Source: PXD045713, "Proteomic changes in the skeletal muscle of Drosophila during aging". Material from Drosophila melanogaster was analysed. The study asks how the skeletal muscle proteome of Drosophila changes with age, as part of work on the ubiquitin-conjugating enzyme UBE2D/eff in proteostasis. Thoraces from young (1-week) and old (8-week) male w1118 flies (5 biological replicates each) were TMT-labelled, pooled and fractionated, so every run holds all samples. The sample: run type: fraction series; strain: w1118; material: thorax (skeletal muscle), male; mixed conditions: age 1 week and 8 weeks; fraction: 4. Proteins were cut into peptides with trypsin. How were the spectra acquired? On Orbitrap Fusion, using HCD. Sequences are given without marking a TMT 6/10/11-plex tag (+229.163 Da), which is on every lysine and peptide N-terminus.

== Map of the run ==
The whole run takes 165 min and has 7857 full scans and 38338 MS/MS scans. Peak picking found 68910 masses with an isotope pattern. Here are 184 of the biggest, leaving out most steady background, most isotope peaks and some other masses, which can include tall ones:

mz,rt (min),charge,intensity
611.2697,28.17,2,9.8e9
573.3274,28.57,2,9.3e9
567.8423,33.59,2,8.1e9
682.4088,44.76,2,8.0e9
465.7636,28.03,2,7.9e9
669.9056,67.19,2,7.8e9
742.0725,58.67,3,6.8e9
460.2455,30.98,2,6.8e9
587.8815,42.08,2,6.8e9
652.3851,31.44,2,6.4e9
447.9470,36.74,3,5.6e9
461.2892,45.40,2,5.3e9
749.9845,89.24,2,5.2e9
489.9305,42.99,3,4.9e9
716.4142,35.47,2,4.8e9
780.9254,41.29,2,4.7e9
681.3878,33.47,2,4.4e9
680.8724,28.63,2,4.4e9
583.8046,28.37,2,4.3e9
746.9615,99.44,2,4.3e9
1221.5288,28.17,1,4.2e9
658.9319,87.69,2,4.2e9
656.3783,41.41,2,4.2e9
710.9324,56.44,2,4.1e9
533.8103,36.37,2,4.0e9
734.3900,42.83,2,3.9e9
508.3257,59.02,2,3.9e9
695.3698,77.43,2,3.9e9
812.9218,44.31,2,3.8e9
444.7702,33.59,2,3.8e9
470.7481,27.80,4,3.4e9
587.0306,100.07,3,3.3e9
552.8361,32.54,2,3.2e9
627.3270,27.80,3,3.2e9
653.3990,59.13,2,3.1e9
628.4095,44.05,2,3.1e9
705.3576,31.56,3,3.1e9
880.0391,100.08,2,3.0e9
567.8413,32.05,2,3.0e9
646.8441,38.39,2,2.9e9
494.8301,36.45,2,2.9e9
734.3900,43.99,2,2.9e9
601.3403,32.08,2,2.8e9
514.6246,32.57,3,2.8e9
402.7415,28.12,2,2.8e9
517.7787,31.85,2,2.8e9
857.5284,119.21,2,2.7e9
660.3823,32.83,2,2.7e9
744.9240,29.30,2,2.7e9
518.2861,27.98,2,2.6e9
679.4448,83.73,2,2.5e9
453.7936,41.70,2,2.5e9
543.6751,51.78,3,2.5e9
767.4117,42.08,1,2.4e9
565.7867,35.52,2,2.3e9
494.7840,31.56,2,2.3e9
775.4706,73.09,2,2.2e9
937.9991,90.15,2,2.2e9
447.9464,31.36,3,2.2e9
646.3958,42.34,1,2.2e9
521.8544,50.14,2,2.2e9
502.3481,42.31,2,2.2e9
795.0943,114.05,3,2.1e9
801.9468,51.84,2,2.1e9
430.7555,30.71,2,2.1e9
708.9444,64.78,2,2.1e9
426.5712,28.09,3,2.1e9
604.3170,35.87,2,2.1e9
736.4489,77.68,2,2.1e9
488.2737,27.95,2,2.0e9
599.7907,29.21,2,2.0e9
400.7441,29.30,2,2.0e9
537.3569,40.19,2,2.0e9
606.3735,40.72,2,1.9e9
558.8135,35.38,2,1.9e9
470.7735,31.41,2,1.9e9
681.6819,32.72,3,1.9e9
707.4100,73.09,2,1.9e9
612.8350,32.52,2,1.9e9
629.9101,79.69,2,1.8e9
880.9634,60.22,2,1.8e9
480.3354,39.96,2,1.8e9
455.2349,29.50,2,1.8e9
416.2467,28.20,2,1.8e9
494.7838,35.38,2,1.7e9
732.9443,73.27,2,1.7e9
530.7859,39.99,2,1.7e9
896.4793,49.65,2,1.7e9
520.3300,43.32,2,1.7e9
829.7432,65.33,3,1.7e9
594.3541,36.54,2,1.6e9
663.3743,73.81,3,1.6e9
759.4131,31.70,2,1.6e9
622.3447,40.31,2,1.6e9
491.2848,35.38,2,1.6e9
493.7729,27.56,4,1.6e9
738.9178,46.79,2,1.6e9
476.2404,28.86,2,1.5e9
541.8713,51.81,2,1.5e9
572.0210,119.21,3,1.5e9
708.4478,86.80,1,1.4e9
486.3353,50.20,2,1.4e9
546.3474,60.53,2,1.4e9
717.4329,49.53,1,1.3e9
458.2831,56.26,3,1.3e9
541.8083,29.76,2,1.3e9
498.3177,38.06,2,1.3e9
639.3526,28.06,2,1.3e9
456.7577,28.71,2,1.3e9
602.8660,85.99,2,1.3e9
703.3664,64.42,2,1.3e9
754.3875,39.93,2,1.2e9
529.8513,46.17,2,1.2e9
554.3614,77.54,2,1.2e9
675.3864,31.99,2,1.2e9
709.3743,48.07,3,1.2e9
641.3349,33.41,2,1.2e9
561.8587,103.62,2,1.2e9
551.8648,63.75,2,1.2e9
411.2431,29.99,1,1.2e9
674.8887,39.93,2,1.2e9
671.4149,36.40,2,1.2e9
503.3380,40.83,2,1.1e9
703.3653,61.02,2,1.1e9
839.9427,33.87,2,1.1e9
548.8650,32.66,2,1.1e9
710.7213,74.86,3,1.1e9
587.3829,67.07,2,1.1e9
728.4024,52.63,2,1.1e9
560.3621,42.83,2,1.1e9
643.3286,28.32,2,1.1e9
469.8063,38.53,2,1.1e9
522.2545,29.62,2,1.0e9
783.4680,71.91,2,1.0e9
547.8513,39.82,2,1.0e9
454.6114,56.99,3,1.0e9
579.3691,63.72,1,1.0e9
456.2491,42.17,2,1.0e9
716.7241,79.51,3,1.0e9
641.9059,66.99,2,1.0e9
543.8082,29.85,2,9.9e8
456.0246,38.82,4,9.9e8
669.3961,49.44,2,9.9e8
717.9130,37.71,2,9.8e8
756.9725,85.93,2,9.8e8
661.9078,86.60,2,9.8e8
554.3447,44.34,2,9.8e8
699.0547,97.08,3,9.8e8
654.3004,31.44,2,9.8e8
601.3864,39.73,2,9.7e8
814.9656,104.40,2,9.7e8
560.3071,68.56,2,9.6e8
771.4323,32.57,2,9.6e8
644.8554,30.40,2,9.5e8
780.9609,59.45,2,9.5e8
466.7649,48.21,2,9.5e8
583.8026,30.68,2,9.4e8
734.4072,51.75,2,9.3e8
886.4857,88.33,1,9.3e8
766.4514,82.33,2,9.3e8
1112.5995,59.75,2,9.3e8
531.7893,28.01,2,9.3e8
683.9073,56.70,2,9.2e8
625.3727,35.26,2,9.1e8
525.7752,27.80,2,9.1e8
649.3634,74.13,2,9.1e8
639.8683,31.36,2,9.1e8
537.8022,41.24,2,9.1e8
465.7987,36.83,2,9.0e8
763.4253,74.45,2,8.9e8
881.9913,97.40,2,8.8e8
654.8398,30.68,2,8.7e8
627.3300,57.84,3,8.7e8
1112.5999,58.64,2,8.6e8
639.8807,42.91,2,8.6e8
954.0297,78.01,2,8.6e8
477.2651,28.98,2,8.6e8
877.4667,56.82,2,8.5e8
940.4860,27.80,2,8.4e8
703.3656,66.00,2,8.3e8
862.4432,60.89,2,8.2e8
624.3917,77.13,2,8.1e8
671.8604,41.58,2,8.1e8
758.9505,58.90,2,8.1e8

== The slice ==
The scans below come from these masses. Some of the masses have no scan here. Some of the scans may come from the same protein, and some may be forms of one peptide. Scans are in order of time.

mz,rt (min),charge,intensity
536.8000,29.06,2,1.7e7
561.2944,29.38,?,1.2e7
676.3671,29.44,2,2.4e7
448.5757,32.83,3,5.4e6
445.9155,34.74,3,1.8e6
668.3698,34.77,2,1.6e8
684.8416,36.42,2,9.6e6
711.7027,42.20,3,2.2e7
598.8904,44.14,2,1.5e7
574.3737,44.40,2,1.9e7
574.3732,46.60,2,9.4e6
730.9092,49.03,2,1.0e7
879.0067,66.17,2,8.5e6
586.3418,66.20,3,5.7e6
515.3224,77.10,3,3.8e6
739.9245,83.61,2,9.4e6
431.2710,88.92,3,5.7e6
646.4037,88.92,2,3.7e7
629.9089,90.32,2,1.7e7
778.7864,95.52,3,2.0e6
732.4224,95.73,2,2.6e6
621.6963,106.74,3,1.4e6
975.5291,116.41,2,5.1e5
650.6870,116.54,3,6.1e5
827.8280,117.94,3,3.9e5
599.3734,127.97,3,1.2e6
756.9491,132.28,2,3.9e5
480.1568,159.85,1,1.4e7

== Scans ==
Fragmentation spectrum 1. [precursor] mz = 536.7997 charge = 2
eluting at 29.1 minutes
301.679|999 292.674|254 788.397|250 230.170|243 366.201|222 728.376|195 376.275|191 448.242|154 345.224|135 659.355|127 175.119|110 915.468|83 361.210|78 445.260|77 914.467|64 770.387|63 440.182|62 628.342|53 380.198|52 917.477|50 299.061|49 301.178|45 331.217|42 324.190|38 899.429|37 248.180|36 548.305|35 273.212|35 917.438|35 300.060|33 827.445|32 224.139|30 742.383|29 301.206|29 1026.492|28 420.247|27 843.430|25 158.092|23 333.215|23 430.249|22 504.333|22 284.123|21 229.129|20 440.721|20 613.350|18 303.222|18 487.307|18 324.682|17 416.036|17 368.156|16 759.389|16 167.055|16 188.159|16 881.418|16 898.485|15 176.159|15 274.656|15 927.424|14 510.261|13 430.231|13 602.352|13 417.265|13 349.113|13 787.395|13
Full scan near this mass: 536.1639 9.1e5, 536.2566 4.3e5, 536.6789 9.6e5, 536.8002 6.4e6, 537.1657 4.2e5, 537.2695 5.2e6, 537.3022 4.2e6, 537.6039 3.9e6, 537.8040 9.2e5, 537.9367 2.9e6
Assignment: TNPADVAR 0.99
Peak annotations: 230.17 [intact tag], 728.38 [b5], 345.22 [y3], 175.12 [y1], 445.26 [b2], 628.34 [y6], 331.22 [b1], 827.45 [b6], 742.38 [y7], 158.09 [y1-NH3], 229.13 [y2-NH3], 613.35 [b4], 303.22 [a1], 898.49 [b7], 417.27 [a2]

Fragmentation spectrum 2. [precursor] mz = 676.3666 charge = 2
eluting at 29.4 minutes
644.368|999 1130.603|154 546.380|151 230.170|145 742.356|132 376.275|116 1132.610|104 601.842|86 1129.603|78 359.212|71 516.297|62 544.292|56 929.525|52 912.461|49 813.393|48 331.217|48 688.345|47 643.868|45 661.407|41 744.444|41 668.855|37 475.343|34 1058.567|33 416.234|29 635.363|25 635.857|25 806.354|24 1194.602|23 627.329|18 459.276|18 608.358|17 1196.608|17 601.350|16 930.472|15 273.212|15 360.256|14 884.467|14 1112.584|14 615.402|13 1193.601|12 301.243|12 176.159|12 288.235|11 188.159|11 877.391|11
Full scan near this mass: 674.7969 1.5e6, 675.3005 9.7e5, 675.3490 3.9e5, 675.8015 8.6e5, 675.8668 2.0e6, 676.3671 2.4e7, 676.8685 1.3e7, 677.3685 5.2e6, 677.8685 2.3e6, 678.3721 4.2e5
Assignment: EGQM[Oxidation]DAVK 0.99
Peak annotations: 644.37 [precursor-CH4SO++], 546.38 [y3], 230.17 [intact tag], 742.36 [b5-CH4SO], 376.28 [y1], 359.21 [b1], 516.30 [a3], 544.29 [b3], 929.53 [y7-CH4SO], 912.46 [b7-CH4SO], 813.39 [b6-CH4SO], 331.22 [a1], 661.41 [y4], 744.44 [y5-CH4SO], 475.34 [y2], 416.23 [b2], 806.35 [b5], 627.33 [b4-CH4SO], 877.39 [b6]

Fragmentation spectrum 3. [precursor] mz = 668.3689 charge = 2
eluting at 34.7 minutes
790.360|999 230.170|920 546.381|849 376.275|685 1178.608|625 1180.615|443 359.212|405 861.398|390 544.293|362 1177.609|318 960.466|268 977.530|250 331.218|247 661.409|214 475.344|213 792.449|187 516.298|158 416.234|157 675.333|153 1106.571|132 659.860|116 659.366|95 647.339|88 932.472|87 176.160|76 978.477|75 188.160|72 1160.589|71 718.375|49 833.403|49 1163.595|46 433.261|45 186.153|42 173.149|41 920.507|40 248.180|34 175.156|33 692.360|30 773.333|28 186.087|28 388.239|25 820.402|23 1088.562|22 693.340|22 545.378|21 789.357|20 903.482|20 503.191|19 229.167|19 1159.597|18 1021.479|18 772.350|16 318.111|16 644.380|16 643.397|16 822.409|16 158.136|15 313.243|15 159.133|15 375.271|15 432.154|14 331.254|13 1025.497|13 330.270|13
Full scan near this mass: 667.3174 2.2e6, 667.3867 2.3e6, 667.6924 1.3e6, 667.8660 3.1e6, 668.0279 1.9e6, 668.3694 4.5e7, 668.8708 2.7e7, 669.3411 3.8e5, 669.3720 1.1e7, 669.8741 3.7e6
Relative to scan 2, the neutral mass is about 16.00 Da lighter. The peaks in common include that scan's b1, b2, b3, y1, y2, y3 and y4. Shifted by that mass: scan 2's b5 to 790.36, b6 to 861.40.
Assignment: EGQMDAVK 0.99
Peak annotations: 790.36 [b5], 230.17 [intact tag], 546.38 [y3], 376.28 [y1], 359.21 [b1], 861.40 [b6], 544.29 [b3], 960.47 [b7], 977.53 [y7], 331.22 [a1], 661.41 [y4], 475.34 [y2], 792.45 [y5], 516.30 [a3], 416.23 [b2], 675.33 [b4], 659.86 [precursor-NH3++], 659.37 [precursor-H2O++], 647.34 [a4], 932.47 [a7], 833.40 [a6], 920.51 [y6], 773.33 [b5-NH3], 186.09 [GQ internal], 388.24 [a2], 903.48 [y6-NH3], 772.35 [b5-H2O], 318.11 [MDA internal], 644.38 [y4-NH3], 643.40 [y4-H2O], 432.15 [GQMD internal]

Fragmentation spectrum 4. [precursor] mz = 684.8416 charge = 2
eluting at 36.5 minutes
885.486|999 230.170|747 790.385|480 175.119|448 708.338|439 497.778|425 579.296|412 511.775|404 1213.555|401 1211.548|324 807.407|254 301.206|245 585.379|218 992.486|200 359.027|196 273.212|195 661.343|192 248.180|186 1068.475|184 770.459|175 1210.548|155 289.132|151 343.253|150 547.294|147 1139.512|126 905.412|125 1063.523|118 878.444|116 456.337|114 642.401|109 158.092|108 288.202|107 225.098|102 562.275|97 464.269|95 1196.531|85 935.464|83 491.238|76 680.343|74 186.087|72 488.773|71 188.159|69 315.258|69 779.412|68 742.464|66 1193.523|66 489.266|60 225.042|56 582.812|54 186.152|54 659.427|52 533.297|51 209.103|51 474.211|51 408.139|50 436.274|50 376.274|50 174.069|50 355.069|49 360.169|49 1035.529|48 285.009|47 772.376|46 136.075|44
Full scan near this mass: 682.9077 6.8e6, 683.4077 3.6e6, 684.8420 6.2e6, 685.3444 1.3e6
Assignment: AYDEVAGGAMR 0.99
Peak annotations: 230.17 [intact tag], 790.39 [y8], 175.12 [y1], 708.34 [b4], 579.30 [b3], 807.41 [b5], 301.21 [b1], 992.49 [b8], 273.21 [a1], 661.34 [y7], 1068.48 [y10], 289.13 [y2-NH3], 905.41 [y9], 1063.52 [b9], 878.44 [b6], 158.09 [y1-NH3], 562.28 [y6], 464.27 [b2], 935.46 [b7], 491.24 [y5], 680.34 [a4], 186.09 [AGG internal], 779.41 [a5], 474.21 [y5-NH3], 408.14 [YDE internal], 436.27 [a2], 360.17 [y3-NH3], 1035.53 [a9], 772.38 [y8-H2O], 136.08 [imm. Y]

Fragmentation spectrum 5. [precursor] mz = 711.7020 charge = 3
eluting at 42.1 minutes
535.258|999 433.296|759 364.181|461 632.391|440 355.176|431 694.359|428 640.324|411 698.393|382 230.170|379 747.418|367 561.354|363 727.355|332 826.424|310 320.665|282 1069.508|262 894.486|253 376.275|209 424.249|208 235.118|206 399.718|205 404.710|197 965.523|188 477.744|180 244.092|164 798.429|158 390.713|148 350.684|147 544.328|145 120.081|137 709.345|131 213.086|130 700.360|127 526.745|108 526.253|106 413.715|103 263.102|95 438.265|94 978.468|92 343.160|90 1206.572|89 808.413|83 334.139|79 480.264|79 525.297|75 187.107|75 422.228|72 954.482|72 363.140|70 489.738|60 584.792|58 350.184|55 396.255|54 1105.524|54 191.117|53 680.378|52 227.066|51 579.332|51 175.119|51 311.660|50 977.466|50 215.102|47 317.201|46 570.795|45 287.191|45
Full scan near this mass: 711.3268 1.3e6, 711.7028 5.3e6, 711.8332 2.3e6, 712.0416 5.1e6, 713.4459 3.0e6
Assignment: GHTDSVQDVAFDAQGK 0.99
Peak annotations: 535.26 [b8++], 433.30 [y2], 364.18 [b5++], 632.39 [y4], 355.18 [b5-H2O++], 640.32 [b4], 230.17 [intact tag], 747.42 [y5], 561.35 [y3], 727.36 [b5], 826.42 [b6], 320.67 [b4++], 1069.51 [b8], 894.49 [y6], 376.28 [y1], 424.25 [b2], 404.71 [b6-H2O++], 965.52 [y7], 477.74 [b7++], 244.09 [QD internal], 798.43 [a6], 544.33 [y3-NH3], 120.08 [imm. F], 709.35 [b5-H2O], 526.75 [b8-NH3++], 526.25 [b8-H2O++], 413.72 [b6++], 263.10 [FD internal], 343.16 [VQD internal], 808.41 [b6-H2O], 334.14 [AFD internal], 525.30 [b3], 187.11 [SV internal], 954.48 [b7], 584.79 [b9++], 396.26 [a2], 311.66 [b4-H2O++], 215.10 [DV internal], 287.19 [b1]

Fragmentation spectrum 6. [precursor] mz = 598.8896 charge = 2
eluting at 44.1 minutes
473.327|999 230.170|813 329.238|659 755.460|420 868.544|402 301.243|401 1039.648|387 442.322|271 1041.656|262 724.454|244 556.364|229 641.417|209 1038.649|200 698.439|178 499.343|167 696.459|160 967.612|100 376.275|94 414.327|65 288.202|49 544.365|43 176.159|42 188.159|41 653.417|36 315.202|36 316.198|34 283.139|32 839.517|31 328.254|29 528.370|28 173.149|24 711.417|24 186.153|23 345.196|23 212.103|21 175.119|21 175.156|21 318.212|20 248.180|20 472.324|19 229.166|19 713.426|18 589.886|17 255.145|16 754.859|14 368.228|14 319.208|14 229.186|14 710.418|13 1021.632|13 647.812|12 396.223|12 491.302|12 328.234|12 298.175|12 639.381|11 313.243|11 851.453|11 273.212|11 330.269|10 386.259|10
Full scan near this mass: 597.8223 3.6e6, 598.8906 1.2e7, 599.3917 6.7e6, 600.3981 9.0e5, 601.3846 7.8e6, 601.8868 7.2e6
Assignment: unknown

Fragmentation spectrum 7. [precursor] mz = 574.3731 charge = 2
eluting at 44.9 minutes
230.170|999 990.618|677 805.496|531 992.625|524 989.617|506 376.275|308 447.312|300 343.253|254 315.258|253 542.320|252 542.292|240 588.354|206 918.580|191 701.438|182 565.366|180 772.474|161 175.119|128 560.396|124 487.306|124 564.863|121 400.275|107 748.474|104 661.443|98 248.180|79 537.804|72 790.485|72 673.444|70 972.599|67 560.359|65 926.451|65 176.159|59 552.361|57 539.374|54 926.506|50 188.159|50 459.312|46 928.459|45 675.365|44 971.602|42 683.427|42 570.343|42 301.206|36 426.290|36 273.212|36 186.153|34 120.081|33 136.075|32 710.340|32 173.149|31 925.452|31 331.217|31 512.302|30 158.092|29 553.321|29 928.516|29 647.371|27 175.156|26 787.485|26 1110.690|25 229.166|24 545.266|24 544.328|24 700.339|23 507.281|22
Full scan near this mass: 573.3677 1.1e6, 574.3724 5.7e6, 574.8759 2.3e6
Assignment: IGSTIAK 0.99
Peak annotations: 230.17 [intact tag], 805.50 [y6], 376.28 [y1], 447.31 [y2], 343.25 [b1], 315.26 [a1], 588.35 [b4], 701.44 [b5], 565.37 [precursor-H2O++], 772.47 [b6], 560.40 [y3], 487.31 [b3], 400.28 [b2], 748.47 [y5], 661.44 [y4], 673.44 [a5], 560.36 [a4], 459.31 [a3], 683.43 [b5-H2O], 570.34 [b4-H2O], 787.49 [y6-H2O]

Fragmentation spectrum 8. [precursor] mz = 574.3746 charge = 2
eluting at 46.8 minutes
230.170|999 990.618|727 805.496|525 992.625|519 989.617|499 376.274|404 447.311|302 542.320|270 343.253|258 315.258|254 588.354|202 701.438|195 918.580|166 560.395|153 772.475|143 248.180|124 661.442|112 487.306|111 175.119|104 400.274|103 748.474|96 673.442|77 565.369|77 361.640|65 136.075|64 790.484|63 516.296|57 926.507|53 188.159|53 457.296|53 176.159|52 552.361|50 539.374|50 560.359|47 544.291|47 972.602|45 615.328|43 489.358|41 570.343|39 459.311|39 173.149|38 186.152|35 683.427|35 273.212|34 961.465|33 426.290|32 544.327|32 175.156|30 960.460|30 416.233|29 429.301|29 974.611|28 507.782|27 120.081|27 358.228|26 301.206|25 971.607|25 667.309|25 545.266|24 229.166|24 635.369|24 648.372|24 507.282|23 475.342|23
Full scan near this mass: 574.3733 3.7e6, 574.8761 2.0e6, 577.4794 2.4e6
The same precursor as scan 7, but 2 min later. Shared peaks include scan 7's b5, b6, y1, y2, y3, y4, y5 and y6.
Assignment: IGSTIAK 0.99
Peak annotations: 230.17 [intact tag], 805.50 [y6], 376.27 [y1], 447.31 [y2], 343.25 [b1], 315.26 [a1], 588.35 [b4], 701.44 [b5], 560.40 [y3], 772.48 [b6], 661.44 [y4], 487.31 [b3], 400.27 [b2], 748.47 [y5], 673.44 [a5], 565.37 [precursor-H2O++], 560.36 [a4], 570.34 [b4-H2O], 459.31 [a3], 683.43 [b5-H2O], 429.30 [y2-H2O]

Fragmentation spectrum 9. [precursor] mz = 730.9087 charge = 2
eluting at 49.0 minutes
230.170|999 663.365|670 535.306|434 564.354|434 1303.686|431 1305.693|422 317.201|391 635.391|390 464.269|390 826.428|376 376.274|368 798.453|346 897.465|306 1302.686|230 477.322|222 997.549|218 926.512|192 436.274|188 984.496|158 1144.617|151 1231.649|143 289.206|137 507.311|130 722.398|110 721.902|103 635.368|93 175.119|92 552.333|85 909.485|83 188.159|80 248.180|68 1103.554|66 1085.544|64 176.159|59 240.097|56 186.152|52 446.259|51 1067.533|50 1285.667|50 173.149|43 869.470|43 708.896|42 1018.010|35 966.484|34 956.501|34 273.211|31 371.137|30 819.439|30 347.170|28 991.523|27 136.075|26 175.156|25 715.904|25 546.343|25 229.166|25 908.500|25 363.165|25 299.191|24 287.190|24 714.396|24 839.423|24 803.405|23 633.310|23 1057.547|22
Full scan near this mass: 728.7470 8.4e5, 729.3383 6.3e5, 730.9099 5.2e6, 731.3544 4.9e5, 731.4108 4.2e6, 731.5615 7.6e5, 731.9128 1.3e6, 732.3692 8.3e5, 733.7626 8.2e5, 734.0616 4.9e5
Assignment: SFAQYASTK 0.99
Peak annotations: 230.17 [intact tag], 663.37 [b4], 535.31 [b3], 564.35 [y3], 317.20 [b1], 635.39 [y4], 464.27 [b2], 826.43 [b5], 376.27 [y1], 798.45 [y5], 897.47 [b6], 477.32 [y2], 997.55 [y7], 926.51 [y6], 436.27 [a2], 984.50 [b7], 1144.62 [y8], 289.21 [a1], 507.31 [a3], 722.40 [precursor-NH3++], 721.90 [precursor-H2O++], 635.37 [a4], 909.49 [y6-NH3], 1085.54 [b8], 446.26 [b2-H2O], 1067.53 [b8-H2O], 869.47 [a6], 966.48 [b7-H2O], 956.50 [a7], 347.17 [FAQ internal], 136.08 [imm. Y], 546.34 [y3-H2O], 908.50 [y6-H2O], 363.17 [AQY internal], 1057.55 [a8]

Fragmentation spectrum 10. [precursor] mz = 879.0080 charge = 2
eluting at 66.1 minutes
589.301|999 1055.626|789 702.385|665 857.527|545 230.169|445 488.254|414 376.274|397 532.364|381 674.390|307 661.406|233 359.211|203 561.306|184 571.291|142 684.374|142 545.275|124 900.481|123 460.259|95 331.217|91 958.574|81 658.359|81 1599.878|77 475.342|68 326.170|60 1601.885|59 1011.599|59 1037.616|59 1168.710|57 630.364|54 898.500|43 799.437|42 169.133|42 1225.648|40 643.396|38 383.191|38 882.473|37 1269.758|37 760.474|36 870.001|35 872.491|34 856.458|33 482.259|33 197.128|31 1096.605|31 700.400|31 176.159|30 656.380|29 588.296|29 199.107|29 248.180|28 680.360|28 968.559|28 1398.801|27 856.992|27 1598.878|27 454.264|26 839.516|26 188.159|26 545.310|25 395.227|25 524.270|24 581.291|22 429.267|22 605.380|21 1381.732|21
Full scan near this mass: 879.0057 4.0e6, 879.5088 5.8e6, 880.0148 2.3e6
Assignment: EETIPTPVEGVK 0.99
Peak annotations: 589.30 [b3], 1055.63 [y8], 702.39 [b4], 857.53 [y6], 230.17 [intact tag], 488.25 [b2], 376.27 [y1], 532.36 [y3], 674.39 [a4], 661.41 [y4], 359.21 [b1], 561.31 [a3], 571.29 [b3-H2O], 684.37 [b4-H2O], 900.48 [b6], 460.26 [a2], 331.22 [a1], 958.57 [y7], 475.34 [y2], 326.17 [PVE internal], 1037.62 [y8-H2O], 1168.71 [y9], 799.44 [b5], 169.13 [PV-CO internal], 1225.65 [b9], 643.40 [y4-H2O], 383.19 [PVEG internal], 882.47 [b6-H2O], 1269.76 [y10], 760.47 [y5], 870.00 [precursor-H2O++], 872.49 [a6], 482.26 [PVEGV internal], 197.13 [PV internal], 1096.61 [b8], 199.11 [PT internal], 1398.80 [y11], 839.52 [y6-H2O], 395.23 [PTPV internal], 524.27 [PTPVE internal], 581.29 [PTPVEG internal], 429.27 [y6++], 1381.73 [b11]

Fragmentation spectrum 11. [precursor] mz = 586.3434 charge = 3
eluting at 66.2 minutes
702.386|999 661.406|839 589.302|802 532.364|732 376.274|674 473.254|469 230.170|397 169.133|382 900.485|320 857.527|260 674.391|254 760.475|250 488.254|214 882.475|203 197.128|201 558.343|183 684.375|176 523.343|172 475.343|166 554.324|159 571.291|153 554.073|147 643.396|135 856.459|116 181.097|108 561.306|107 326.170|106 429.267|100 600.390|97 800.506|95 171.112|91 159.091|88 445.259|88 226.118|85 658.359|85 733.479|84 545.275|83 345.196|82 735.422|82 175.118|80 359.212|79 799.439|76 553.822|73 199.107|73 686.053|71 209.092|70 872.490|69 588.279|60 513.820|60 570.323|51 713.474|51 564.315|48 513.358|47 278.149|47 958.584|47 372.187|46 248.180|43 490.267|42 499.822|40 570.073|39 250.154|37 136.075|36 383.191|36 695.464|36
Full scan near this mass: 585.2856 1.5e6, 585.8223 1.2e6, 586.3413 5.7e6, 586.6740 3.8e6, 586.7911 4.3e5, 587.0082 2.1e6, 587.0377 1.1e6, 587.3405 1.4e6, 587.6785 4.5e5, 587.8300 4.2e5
The same neutral mass as scan 10, in a different charge state and at about the same time. Shared peaks include scan 10's b6, y1, y2, y3, y4, y5, y6 and y6++.
Assignment: EETIPTPVEGVK 0.90
Peak annotations: 702.39 [b4], 661.41 [y4], 589.30 [b3], 532.36 [y3], 376.27 [y1], 230.17 [intact tag], 169.13 [PV-CO internal], 900.49 [b6], 857.53 [y6], 674.39 [a4], 760.48 [y5], 488.25 [b2], 882.48 [b6-H2O], 197.13 [PV internal], 684.38 [b4-H2O], 475.34 [y2], 571.29 [b3-H2O], 643.40 [y4-H2O], 181.10 [PT-H2O internal], 561.31 [a3], 326.17 [PVE internal], 429.27 [y6++], 171.11 [PT-CO internal], 359.21 [b1], 799.44 [b5], 199.11 [PT internal], 872.49 [a6], 383.19 [PVEG internal]

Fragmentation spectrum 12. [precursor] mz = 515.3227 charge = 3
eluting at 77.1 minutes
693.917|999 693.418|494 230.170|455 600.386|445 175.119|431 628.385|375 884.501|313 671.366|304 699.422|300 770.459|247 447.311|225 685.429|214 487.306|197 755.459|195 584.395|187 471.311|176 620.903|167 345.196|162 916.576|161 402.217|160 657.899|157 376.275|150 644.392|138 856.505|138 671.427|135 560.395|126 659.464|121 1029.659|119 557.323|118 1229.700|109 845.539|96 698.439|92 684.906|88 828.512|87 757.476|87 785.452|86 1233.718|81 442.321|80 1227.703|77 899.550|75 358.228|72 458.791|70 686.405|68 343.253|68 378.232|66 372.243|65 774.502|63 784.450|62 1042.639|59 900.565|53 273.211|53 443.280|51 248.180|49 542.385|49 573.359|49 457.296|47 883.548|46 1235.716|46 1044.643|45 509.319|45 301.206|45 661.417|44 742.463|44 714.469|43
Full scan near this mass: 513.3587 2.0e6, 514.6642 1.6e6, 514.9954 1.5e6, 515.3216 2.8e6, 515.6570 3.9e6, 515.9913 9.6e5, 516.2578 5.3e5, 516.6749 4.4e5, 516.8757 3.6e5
Assignment: DGILAALKER 0.99
Peak annotations: 230.17 [intact tag], 600.39 [y9++], 175.12 [y1], 628.39 [b4], 699.42 [b5], 770.46 [b6], 685.43 [b9++], 487.31 [a3], 620.90 [b8++], 345.20 [b1], 916.58 [y6], 402.22 [b2], 644.39 [y3-NH3], 671.43 [a5], 1029.66 [y7], 845.54 [y5], 828.51 [y5-NH3], 757.48 [y4-NH3], 899.55 [y6-NH3], 458.79 [y6++], 774.50 [y4], 542.39 [ALK internal], 883.55 [b7], 509.32 [precursor-H2O+++], 661.42 [y3], 742.46 [a6]

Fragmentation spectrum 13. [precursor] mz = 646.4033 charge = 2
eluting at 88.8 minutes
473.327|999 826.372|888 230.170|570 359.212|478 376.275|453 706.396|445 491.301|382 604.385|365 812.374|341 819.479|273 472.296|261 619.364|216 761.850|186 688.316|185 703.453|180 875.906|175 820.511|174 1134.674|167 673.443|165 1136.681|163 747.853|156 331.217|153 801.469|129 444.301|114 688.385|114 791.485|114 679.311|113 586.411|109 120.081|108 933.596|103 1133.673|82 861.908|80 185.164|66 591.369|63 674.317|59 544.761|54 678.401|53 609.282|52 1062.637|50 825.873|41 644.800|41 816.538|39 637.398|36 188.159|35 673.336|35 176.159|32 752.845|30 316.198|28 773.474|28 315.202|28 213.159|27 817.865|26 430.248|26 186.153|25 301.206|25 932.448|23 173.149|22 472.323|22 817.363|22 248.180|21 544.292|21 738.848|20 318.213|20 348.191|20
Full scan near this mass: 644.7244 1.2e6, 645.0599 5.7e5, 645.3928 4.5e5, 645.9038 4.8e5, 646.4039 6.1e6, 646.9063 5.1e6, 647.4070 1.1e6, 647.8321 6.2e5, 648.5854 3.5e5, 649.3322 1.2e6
Assignment: EIFSLPK 0.99
Peak annotations: 473.33 [y2], 230.17 [intact tag], 359.21 [b1], 376.28 [y1], 706.40 [b4], 819.48 [b5], 472.30 [b2], 619.36 [b3], 820.51 [y5], 673.44 [y4], 331.22 [a1], 801.47 [b5-H2O], 444.30 [a2], 688.39 [b4-H2O], 791.49 [a5], 586.41 [y3], 120.08 [imm. F], 933.60 [y6], 591.37 [a3], 678.40 [a4], 637.40 [precursor-H2O++], 348.19 [IFS internal]

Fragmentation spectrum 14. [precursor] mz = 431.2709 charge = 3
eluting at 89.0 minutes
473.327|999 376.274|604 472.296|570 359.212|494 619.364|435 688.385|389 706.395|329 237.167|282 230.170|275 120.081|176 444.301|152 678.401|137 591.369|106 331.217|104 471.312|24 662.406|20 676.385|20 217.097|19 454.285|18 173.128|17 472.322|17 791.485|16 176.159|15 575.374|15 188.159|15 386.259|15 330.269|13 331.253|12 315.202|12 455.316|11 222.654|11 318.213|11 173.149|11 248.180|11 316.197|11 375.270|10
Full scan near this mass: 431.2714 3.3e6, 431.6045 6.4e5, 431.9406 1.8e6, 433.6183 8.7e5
Same neutral mass as scan 13, at another charge and at about the same time. The peaks in common include scan 13's b1, b2, b3, b4, y1 and y2.
Assignment: EIFSLPK 0.99
Peak annotations: 473.33 [y2], 376.27 [y1], 472.30 [b2], 359.21 [b1], 619.36 [b3], 688.39 [b4-H2O], 706.40 [b4], 237.17 [y2++], 230.17 [intact tag], 120.08 [imm. F], 444.30 [a2], 678.40 [a4], 591.37 [a3], 331.22 [a1], 454.29 [b2-H2O], 455.32 [y2-H2O]

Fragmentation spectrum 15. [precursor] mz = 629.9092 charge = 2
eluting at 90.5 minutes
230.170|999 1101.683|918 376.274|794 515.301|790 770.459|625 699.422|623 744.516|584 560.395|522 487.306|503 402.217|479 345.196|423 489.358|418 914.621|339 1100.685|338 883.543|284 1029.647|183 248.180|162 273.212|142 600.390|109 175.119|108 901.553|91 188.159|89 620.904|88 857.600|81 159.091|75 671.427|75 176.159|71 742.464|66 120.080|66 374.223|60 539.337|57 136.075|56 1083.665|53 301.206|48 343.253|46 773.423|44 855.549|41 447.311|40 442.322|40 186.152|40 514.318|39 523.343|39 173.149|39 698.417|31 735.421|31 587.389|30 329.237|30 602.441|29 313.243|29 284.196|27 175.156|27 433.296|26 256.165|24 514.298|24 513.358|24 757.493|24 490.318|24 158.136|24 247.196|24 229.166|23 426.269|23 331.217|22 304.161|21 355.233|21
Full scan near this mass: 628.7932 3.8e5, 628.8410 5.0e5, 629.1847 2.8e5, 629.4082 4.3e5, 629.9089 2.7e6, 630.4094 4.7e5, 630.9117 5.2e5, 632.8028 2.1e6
Compared with scan 12, the neutral mass is about 285.14 Da lighter. Recurring here: that scan's b1, b2, b5, b6 and b7. Moved by the same mass: scan 12's y3 to 376.27 (y1 here), y4 to 489.36 (y2 here), y5 to 560.40 (y3 here), y7 to 744.52 (y5 here).
Assignment: DGILAALK 0.95
Peak annotations: 230.17 [intact tag], 376.27 [y1], 515.30 [b3], 770.46 [b6], 699.42 [b5], 744.52 [y5], 560.40 [y3], 487.31 [a3], 402.22 [b2], 345.20 [b1], 489.36 [y2], 914.62 [y7], 883.54 [b7], 620.90 [precursor-H2O++], 857.60 [y6], 671.43 [a5], 742.46 [a6], 374.22 [a2], 855.55 [a7], 284.20 [GIL internal], 256.17 [LAA internal], 355.23 [GILA internal]

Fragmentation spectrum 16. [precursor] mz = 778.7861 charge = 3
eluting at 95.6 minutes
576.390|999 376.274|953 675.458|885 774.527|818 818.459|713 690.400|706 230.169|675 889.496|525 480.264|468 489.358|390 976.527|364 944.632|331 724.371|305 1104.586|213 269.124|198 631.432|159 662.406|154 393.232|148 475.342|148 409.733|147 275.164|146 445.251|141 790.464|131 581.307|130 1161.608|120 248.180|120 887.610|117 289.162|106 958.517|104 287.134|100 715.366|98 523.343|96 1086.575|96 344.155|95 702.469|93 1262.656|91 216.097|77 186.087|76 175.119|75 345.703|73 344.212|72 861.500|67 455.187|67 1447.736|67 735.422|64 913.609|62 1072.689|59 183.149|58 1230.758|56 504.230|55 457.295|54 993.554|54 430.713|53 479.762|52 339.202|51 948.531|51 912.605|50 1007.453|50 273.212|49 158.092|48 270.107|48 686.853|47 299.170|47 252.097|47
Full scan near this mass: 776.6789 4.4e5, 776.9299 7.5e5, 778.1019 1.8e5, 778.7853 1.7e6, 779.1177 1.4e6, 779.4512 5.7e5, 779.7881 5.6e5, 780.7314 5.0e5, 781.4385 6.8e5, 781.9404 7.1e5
Assignment: YSPIQASQGTQGIVVSLK 0.99
Peak annotations: 576.39 [y3], 376.27 [y1], 675.46 [y4], 774.53 [y5], 818.46 [b5], 690.40 [b4], 230.17 [intact tag], 889.50 [b6], 480.26 [b2], 489.36 [y2], 976.53 [b7], 944.63 [y7], 1104.59 [b8], 269.12 [QAS-H2O internal], 662.41 [a4], 393.23 [b1], 790.46 [a5], 1161.61 [b9], 887.61 [y6], 958.52 [b7-H2O], 287.13 [QAS internal], 1086.58 [b8-H2O], 344.16 [ASQG internal], 1262.66 [b10], 216.10 [SQ internal], 186.09 [QG internal], 861.50 [a6], 1447.74 [b12], 1072.69 [y8], 1230.76 [y10], 339.20 [PIQ internal], 948.53 [a7], 158.09 [QG-CO internal], 299.17 [QGI internal]

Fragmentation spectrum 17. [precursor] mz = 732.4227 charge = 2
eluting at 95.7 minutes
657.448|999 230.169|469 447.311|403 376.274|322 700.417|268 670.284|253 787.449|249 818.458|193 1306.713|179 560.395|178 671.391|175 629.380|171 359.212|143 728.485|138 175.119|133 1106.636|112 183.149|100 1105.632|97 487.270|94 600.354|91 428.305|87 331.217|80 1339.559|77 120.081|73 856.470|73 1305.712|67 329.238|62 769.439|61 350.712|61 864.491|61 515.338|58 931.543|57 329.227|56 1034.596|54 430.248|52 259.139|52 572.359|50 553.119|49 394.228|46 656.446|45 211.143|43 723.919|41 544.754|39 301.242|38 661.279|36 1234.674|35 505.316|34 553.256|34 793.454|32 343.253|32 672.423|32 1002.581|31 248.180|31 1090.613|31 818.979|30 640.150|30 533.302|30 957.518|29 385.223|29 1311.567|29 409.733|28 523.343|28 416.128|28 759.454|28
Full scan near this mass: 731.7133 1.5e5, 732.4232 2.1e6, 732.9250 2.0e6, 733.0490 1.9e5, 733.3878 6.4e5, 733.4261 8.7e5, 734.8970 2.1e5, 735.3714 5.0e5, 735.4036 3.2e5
Assignment: EAGIAFIASVTR 0.99
Peak annotations: 230.17 [intact tag], 818.46 [b6], 671.39 [b5], 359.21 [b1], 175.12 [y1], 1106.64 [y11 iso1], 1105.63 [y11], 487.27 [b3], 600.35 [b4], 331.22 [a1], 120.08 [imm. F], 864.49 [y8], 931.54 [b7], 1034.60 [y10], 430.25 [b2], 259.14 [y2-NH3], 572.36 [a4], 793.45 [y7], 1002.58 [b8], 533.30 [y5]

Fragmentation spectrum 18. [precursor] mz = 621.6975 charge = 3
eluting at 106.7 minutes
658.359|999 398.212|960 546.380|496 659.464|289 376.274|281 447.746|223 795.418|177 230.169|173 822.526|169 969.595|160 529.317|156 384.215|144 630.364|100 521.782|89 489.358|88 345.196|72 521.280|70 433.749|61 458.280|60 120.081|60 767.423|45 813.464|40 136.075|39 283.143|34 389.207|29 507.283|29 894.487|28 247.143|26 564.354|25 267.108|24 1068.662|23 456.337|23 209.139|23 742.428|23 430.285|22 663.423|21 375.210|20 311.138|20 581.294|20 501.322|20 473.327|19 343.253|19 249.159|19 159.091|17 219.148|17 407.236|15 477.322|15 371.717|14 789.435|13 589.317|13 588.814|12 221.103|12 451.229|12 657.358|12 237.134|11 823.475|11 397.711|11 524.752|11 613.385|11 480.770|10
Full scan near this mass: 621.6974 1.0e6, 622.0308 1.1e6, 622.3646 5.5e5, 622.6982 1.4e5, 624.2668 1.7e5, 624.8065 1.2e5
Assignment: DLAEHVFYLGLK 0.99
Peak annotations: 658.36 [b4], 398.21 [b5++], 546.38 [y3], 659.46 [y4], 376.27 [y1], 447.75 [b6++], 795.42 [b5], 230.17 [intact tag], 822.53 [y5], 969.60 [y6], 529.32 [b3], 630.36 [a4], 521.78 [b7++ iso1], 489.36 [y2], 345.20 [b1], 521.28 [b7++], 458.28 [b2], 120.08 [imm. F], 767.42 [a5], 136.08 [imm. Y], 283.14 [FY-CO internal], 389.21 [b5-H2O++], 894.49 [b6], 247.14 [VF internal], 267.11 [EH internal], 1068.66 [y7], 209.14 [HV-CO internal], 430.29 [a2], 311.14 [FY internal], 501.32 [a3], 219.15 [VF-CO internal], 451.23 [LAEH internal], 237.13 [HV internal]

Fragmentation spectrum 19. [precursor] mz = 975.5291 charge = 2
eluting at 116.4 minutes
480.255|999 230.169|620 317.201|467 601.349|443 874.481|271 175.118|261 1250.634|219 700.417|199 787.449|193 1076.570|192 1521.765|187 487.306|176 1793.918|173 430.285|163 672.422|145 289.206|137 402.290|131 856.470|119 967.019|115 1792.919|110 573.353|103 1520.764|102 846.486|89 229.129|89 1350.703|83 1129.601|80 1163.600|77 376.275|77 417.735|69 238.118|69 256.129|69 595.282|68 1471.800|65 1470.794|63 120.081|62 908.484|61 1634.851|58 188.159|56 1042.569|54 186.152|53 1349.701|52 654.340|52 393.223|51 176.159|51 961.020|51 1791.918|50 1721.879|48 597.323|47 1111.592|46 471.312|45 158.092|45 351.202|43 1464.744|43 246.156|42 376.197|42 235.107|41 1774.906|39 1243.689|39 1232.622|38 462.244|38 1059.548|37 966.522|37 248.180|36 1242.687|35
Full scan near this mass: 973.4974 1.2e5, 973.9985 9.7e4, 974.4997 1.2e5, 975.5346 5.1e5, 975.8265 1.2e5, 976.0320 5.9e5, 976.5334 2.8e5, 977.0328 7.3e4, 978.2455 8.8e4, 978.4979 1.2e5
Assignment: SIGNVSSPASILDSFAR 0.99
Peak annotations: 480.26 [y4], 230.17 [intact tag], 317.20 [b1], 601.35 [b4], 874.48 [b7], 175.12 [y1], 1250.63 [y12], 700.42 [b5], 787.45 [b6], 1076.57 [y10], 1521.77 [y15 iso1], 487.31 [b3], 430.29 [b2], 672.42 [a5], 289.21 [a1], 402.29 [a2], 856.47 [b7-H2O], 967.02 [precursor-NH3++], 573.35 [a4], 1520.76 [y15], 846.49 [a7], 229.13 [y2-NH3], 1350.70 [y13 iso1], 1129.60 [b10], 1163.60 [y11], 238.12 [SPA-H2O internal], 256.13 [SPA internal], 595.28 [y5], 1471.80 [b13 iso1], 1470.79 [b13], 120.08 [imm. F], 908.48 [y8], 1042.57 [b9], 1349.70 [y13], 393.22 [y3], 597.32 [PASILD internal], 1111.59 [b10-H2O], 158.09 [y1-NH3], 246.16 [y2], 376.20 [y3-NH3], 235.11 [SF internal], 1243.69 [b11 iso1], 1232.62 [y12-H2O], 462.24 [y4-H2O], 1059.55 [y10-NH3], 966.52 [precursor-H2O++], 1242.69 [b11]

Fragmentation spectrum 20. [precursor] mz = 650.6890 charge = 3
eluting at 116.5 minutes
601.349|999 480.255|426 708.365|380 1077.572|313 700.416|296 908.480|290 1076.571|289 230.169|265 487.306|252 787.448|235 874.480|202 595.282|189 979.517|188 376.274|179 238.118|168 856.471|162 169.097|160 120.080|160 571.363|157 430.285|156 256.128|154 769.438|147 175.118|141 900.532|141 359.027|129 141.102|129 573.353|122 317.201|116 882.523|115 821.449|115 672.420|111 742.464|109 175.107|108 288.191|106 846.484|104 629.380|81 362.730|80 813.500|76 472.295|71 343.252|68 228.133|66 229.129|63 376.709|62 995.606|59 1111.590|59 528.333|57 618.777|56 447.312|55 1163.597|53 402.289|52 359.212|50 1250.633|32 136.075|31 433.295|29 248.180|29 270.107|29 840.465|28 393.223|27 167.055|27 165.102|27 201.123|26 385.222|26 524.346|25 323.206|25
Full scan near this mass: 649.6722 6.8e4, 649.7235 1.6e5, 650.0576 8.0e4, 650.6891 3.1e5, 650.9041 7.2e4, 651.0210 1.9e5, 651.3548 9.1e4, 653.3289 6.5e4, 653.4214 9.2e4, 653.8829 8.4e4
Same neutral mass as scan 19, at another charge and at about the same time. Recurring here: scan 19's y1, y3, y4, y5, y8, y10, y11 and y12.
Assignment: SIGNVSSPASILDSFAR 0.99
Peak annotations: 601.35 [b4], 480.26 [y4], 708.37 [y6], 1077.57 [y10 iso1], 700.42 [b5], 908.48 [y8], 1076.57 [y10], 230.17 [intact tag], 487.31 [b3], 787.45 [b6], 874.48 [b7], 595.28 [y5], 979.52 [y9], 238.12 [SPA-H2O internal], 856.47 [b7-H2O], 169.10 [PA internal], 120.08 [imm. F], 430.29 [b2], 256.13 [SPA internal], 769.44 [b6-H2O], 175.12 [y1], 141.10 [PA-CO internal], 573.35 [a4], 317.20 [b1], 821.45 [y7], 672.42 [a5], 846.48 [a7], 229.13 [y2-NH3], 1111.59 [b10-H2O], 1163.60 [y11], 402.29 [a2], 1250.63 [y12], 393.22 [y3], 201.12 [SI internal]

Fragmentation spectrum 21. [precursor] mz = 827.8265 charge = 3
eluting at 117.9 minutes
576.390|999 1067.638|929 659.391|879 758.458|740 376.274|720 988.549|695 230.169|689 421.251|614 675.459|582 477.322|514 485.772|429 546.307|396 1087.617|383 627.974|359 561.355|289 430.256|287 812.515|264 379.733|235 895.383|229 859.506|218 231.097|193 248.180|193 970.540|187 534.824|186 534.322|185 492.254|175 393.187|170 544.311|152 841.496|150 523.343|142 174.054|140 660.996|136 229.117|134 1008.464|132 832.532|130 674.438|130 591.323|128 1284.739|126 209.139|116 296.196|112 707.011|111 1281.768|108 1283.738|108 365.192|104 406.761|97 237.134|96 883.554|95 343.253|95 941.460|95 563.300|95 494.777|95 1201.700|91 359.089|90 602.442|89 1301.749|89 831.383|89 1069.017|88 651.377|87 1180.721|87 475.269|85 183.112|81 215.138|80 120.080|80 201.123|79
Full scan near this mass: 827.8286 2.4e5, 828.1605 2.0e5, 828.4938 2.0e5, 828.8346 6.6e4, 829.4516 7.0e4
Assignment: SASALVTEVITLPSAHVVTK 0.99
Peak annotations: 576.39 [y3], 1067.64 [y8], 659.39 [b5], 758.46 [b6], 376.27 [y1], 988.55 [b8], 230.17 [intact tag], 675.46 [y4], 477.32 [y2], 546.31 [b4], 1087.62 [b9], 812.52 [y5], 859.51 [b7], 231.10 [TE internal], 970.54 [b8-H2O], 534.82 [y8++ iso1], 534.32 [y8++], 492.25 [PSAHV internal], 393.19 [PSAH internal], 841.50 [b7-H2O], 229.12 [EV internal], 591.32 [PSAHVV internal], 1284.74 [b11-H2O iso1], 209.14 [HV-CO internal], 1281.77 [y10], 1283.74 [b11-H2O], 406.76 [y5++], 237.13 [HV internal], 883.55 [y6], 1301.75 [b11], 1180.72 [y9], 475.27 [b3], 183.11 [VT-H2O internal], 215.14 [IT internal], 201.12 [VT internal]

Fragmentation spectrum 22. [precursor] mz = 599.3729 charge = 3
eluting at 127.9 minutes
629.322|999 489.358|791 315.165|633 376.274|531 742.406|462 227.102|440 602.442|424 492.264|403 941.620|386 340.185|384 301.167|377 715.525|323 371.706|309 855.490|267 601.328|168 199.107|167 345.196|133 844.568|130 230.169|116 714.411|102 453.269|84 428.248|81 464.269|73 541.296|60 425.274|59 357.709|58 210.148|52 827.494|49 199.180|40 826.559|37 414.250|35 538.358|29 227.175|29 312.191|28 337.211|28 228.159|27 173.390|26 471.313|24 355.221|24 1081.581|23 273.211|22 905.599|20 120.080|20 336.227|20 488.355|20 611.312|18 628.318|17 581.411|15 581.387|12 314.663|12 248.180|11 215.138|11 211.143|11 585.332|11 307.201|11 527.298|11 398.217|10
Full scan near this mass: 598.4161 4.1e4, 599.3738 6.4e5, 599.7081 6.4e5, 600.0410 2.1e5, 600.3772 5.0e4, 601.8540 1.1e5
Assignment: DFHLLPELIIK 0.99
Peak annotations: 629.32 [b3], 489.36 [y2], 315.17 [b3++], 376.27 [y1], 742.41 [b4], 227.10 [PE internal], 602.44 [y3], 492.26 [b2], 941.62 [y6], 340.19 [LPE internal], 715.53 [y4], 371.71 [b4++], 855.49 [b5], 601.33 [a3], 199.11 [PE-CO internal], 345.20 [b1], 844.57 [y5], 230.17 [intact tag], 714.41 [a4], 453.27 [LLPE internal], 428.25 [b5++], 464.27 [a2], 541.30 [b7++], 827.49 [a5], 199.18 [LL-CO internal], 826.56 [y5-H2O], 227.18 [LL internal], 471.31 [y6++], 1081.58 [b7], 120.08 [imm. F], 611.31 [b3-H2O], 211.14 [LP internal], 398.22 [FHL internal]

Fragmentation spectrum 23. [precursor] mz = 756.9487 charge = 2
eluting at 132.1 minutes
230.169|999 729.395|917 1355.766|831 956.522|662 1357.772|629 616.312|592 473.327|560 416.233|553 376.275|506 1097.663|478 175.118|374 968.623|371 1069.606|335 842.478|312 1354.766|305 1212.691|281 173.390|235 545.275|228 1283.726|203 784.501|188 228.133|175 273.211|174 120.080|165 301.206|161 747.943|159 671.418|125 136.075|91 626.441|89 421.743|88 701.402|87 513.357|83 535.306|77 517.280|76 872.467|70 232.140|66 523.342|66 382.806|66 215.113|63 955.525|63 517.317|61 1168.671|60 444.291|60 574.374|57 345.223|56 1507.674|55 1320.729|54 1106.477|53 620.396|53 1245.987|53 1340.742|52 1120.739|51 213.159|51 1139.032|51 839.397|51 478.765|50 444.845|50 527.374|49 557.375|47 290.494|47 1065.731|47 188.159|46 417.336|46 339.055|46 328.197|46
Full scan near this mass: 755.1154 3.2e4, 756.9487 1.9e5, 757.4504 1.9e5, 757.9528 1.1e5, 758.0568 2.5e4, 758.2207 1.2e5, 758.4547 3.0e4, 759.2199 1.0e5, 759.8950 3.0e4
Assignment: ADEAILNLVLGR 0.99
Peak annotations: 230.17 [intact tag], 729.40 [b5], 956.52 [b7], 616.31 [b4], 416.23 [b2], 1097.66 [y10], 175.12 [y1], 968.62 [y9], 1069.61 [b8], 842.48 [b6], 1212.69 [y11], 545.28 [b3], 784.50 [y7], 228.13 [LN internal], 273.21 [a1], 301.21 [b1], 747.94 [precursor-H2O++], 671.42 [y6], 701.40 [a5], 517.28 [a3], 232.14 [y2], 215.11 [y2-NH3], 1168.67 [b9], 444.29 [y4], 345.22 [y3], 213.16 [LV internal], 557.38 [y5], 328.20 [y3-NH3]

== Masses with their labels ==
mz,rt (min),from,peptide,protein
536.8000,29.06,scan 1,TNPADVAR,Pepck1
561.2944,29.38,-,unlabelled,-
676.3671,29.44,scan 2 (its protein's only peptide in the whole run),EGQM[Oxidation]DAVK,Vps2 (rests on one peptide)
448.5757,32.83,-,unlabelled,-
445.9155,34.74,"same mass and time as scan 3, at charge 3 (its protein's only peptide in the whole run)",EGQMDAVK,Vps2 (rests on one peptide)
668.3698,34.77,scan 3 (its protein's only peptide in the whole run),EGQMDAVK,Vps2 (rests on one peptide)
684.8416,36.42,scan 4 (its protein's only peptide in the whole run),AYDEVAGGAMR,RE67480p (Q8SYD1) (rests on one peptide)
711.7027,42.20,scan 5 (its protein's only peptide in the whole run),GHTDSVQDVAFDAQGK,Lis-1 (rests on one peptide)
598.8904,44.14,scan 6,unlabelled,-
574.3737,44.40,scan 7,IGSTIAK,Pepck1
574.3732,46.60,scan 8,IGSTIAK,Pepck1
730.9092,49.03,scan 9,SFAQYASTK,HIPP1
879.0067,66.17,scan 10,EETIPTPVEGVK,Pepck1
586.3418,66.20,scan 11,EETIPTPVEGVK,Pepck1
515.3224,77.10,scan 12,DGILAALKER,Alat
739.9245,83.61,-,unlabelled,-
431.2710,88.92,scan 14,EIFSLPK,Pepck1
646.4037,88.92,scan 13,EIFSLPK,Pepck1
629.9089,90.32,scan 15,DGILAALK,Alat
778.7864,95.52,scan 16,YSPIQASQGTQGIVVSLK,spg
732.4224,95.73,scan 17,EAGIAFIASVTR,spg
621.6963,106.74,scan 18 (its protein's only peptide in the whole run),DLAEHVFYLGLK,RE36666p (Q9VMZ9) (rests on one peptide)
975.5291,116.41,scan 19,SIGNVSSPASILDSFAR,LD06050p (Q8SZY7)
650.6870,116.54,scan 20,SIGNVSSPASILDSFAR,LD06050p (Q8SZY7)
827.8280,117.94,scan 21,SASALVTEVITLPSAHVVTK,HIPP1
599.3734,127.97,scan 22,DFHLLPELIIK,spg
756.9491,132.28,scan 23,ADEAILNLVLGR,LD06050p (Q8SZY7)
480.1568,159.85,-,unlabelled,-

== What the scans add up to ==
- Scans 1, 7, 8, 10, 11, 13 and 14: 4 peptides of Phosphoenolpyruvate carboxykinase [GTP] (Pepck1, P20007). These scans cover residues 105-112, 125-136, 276-282 and 601-607 of its 647 residues.
- Scans 9 and 21: 2 peptides of FI23914p1 (HIPP1, Q9VPB0). These scans cover residues 286-305 and 399-407 of its 926 residues.
- Scans 12 and 15: 2 peptides of alanine transaminase (Alat, Q9VYD9). These scans cover residues 459-468 of its 575 residues.
- Scans 16, 17 and 22: 3 peptides of Sponge, isoform E (spg, Q9VAS8). These scans cover residues 344-354, 360-377 and 1164-1175 of its 2187 residues.
- Scans 19, 20 and 23: 2 peptides of LD06050p (Dmel\CG5026, Q8SZY7). These scans cover residues 286-297 and 329-345 of its 620 residues.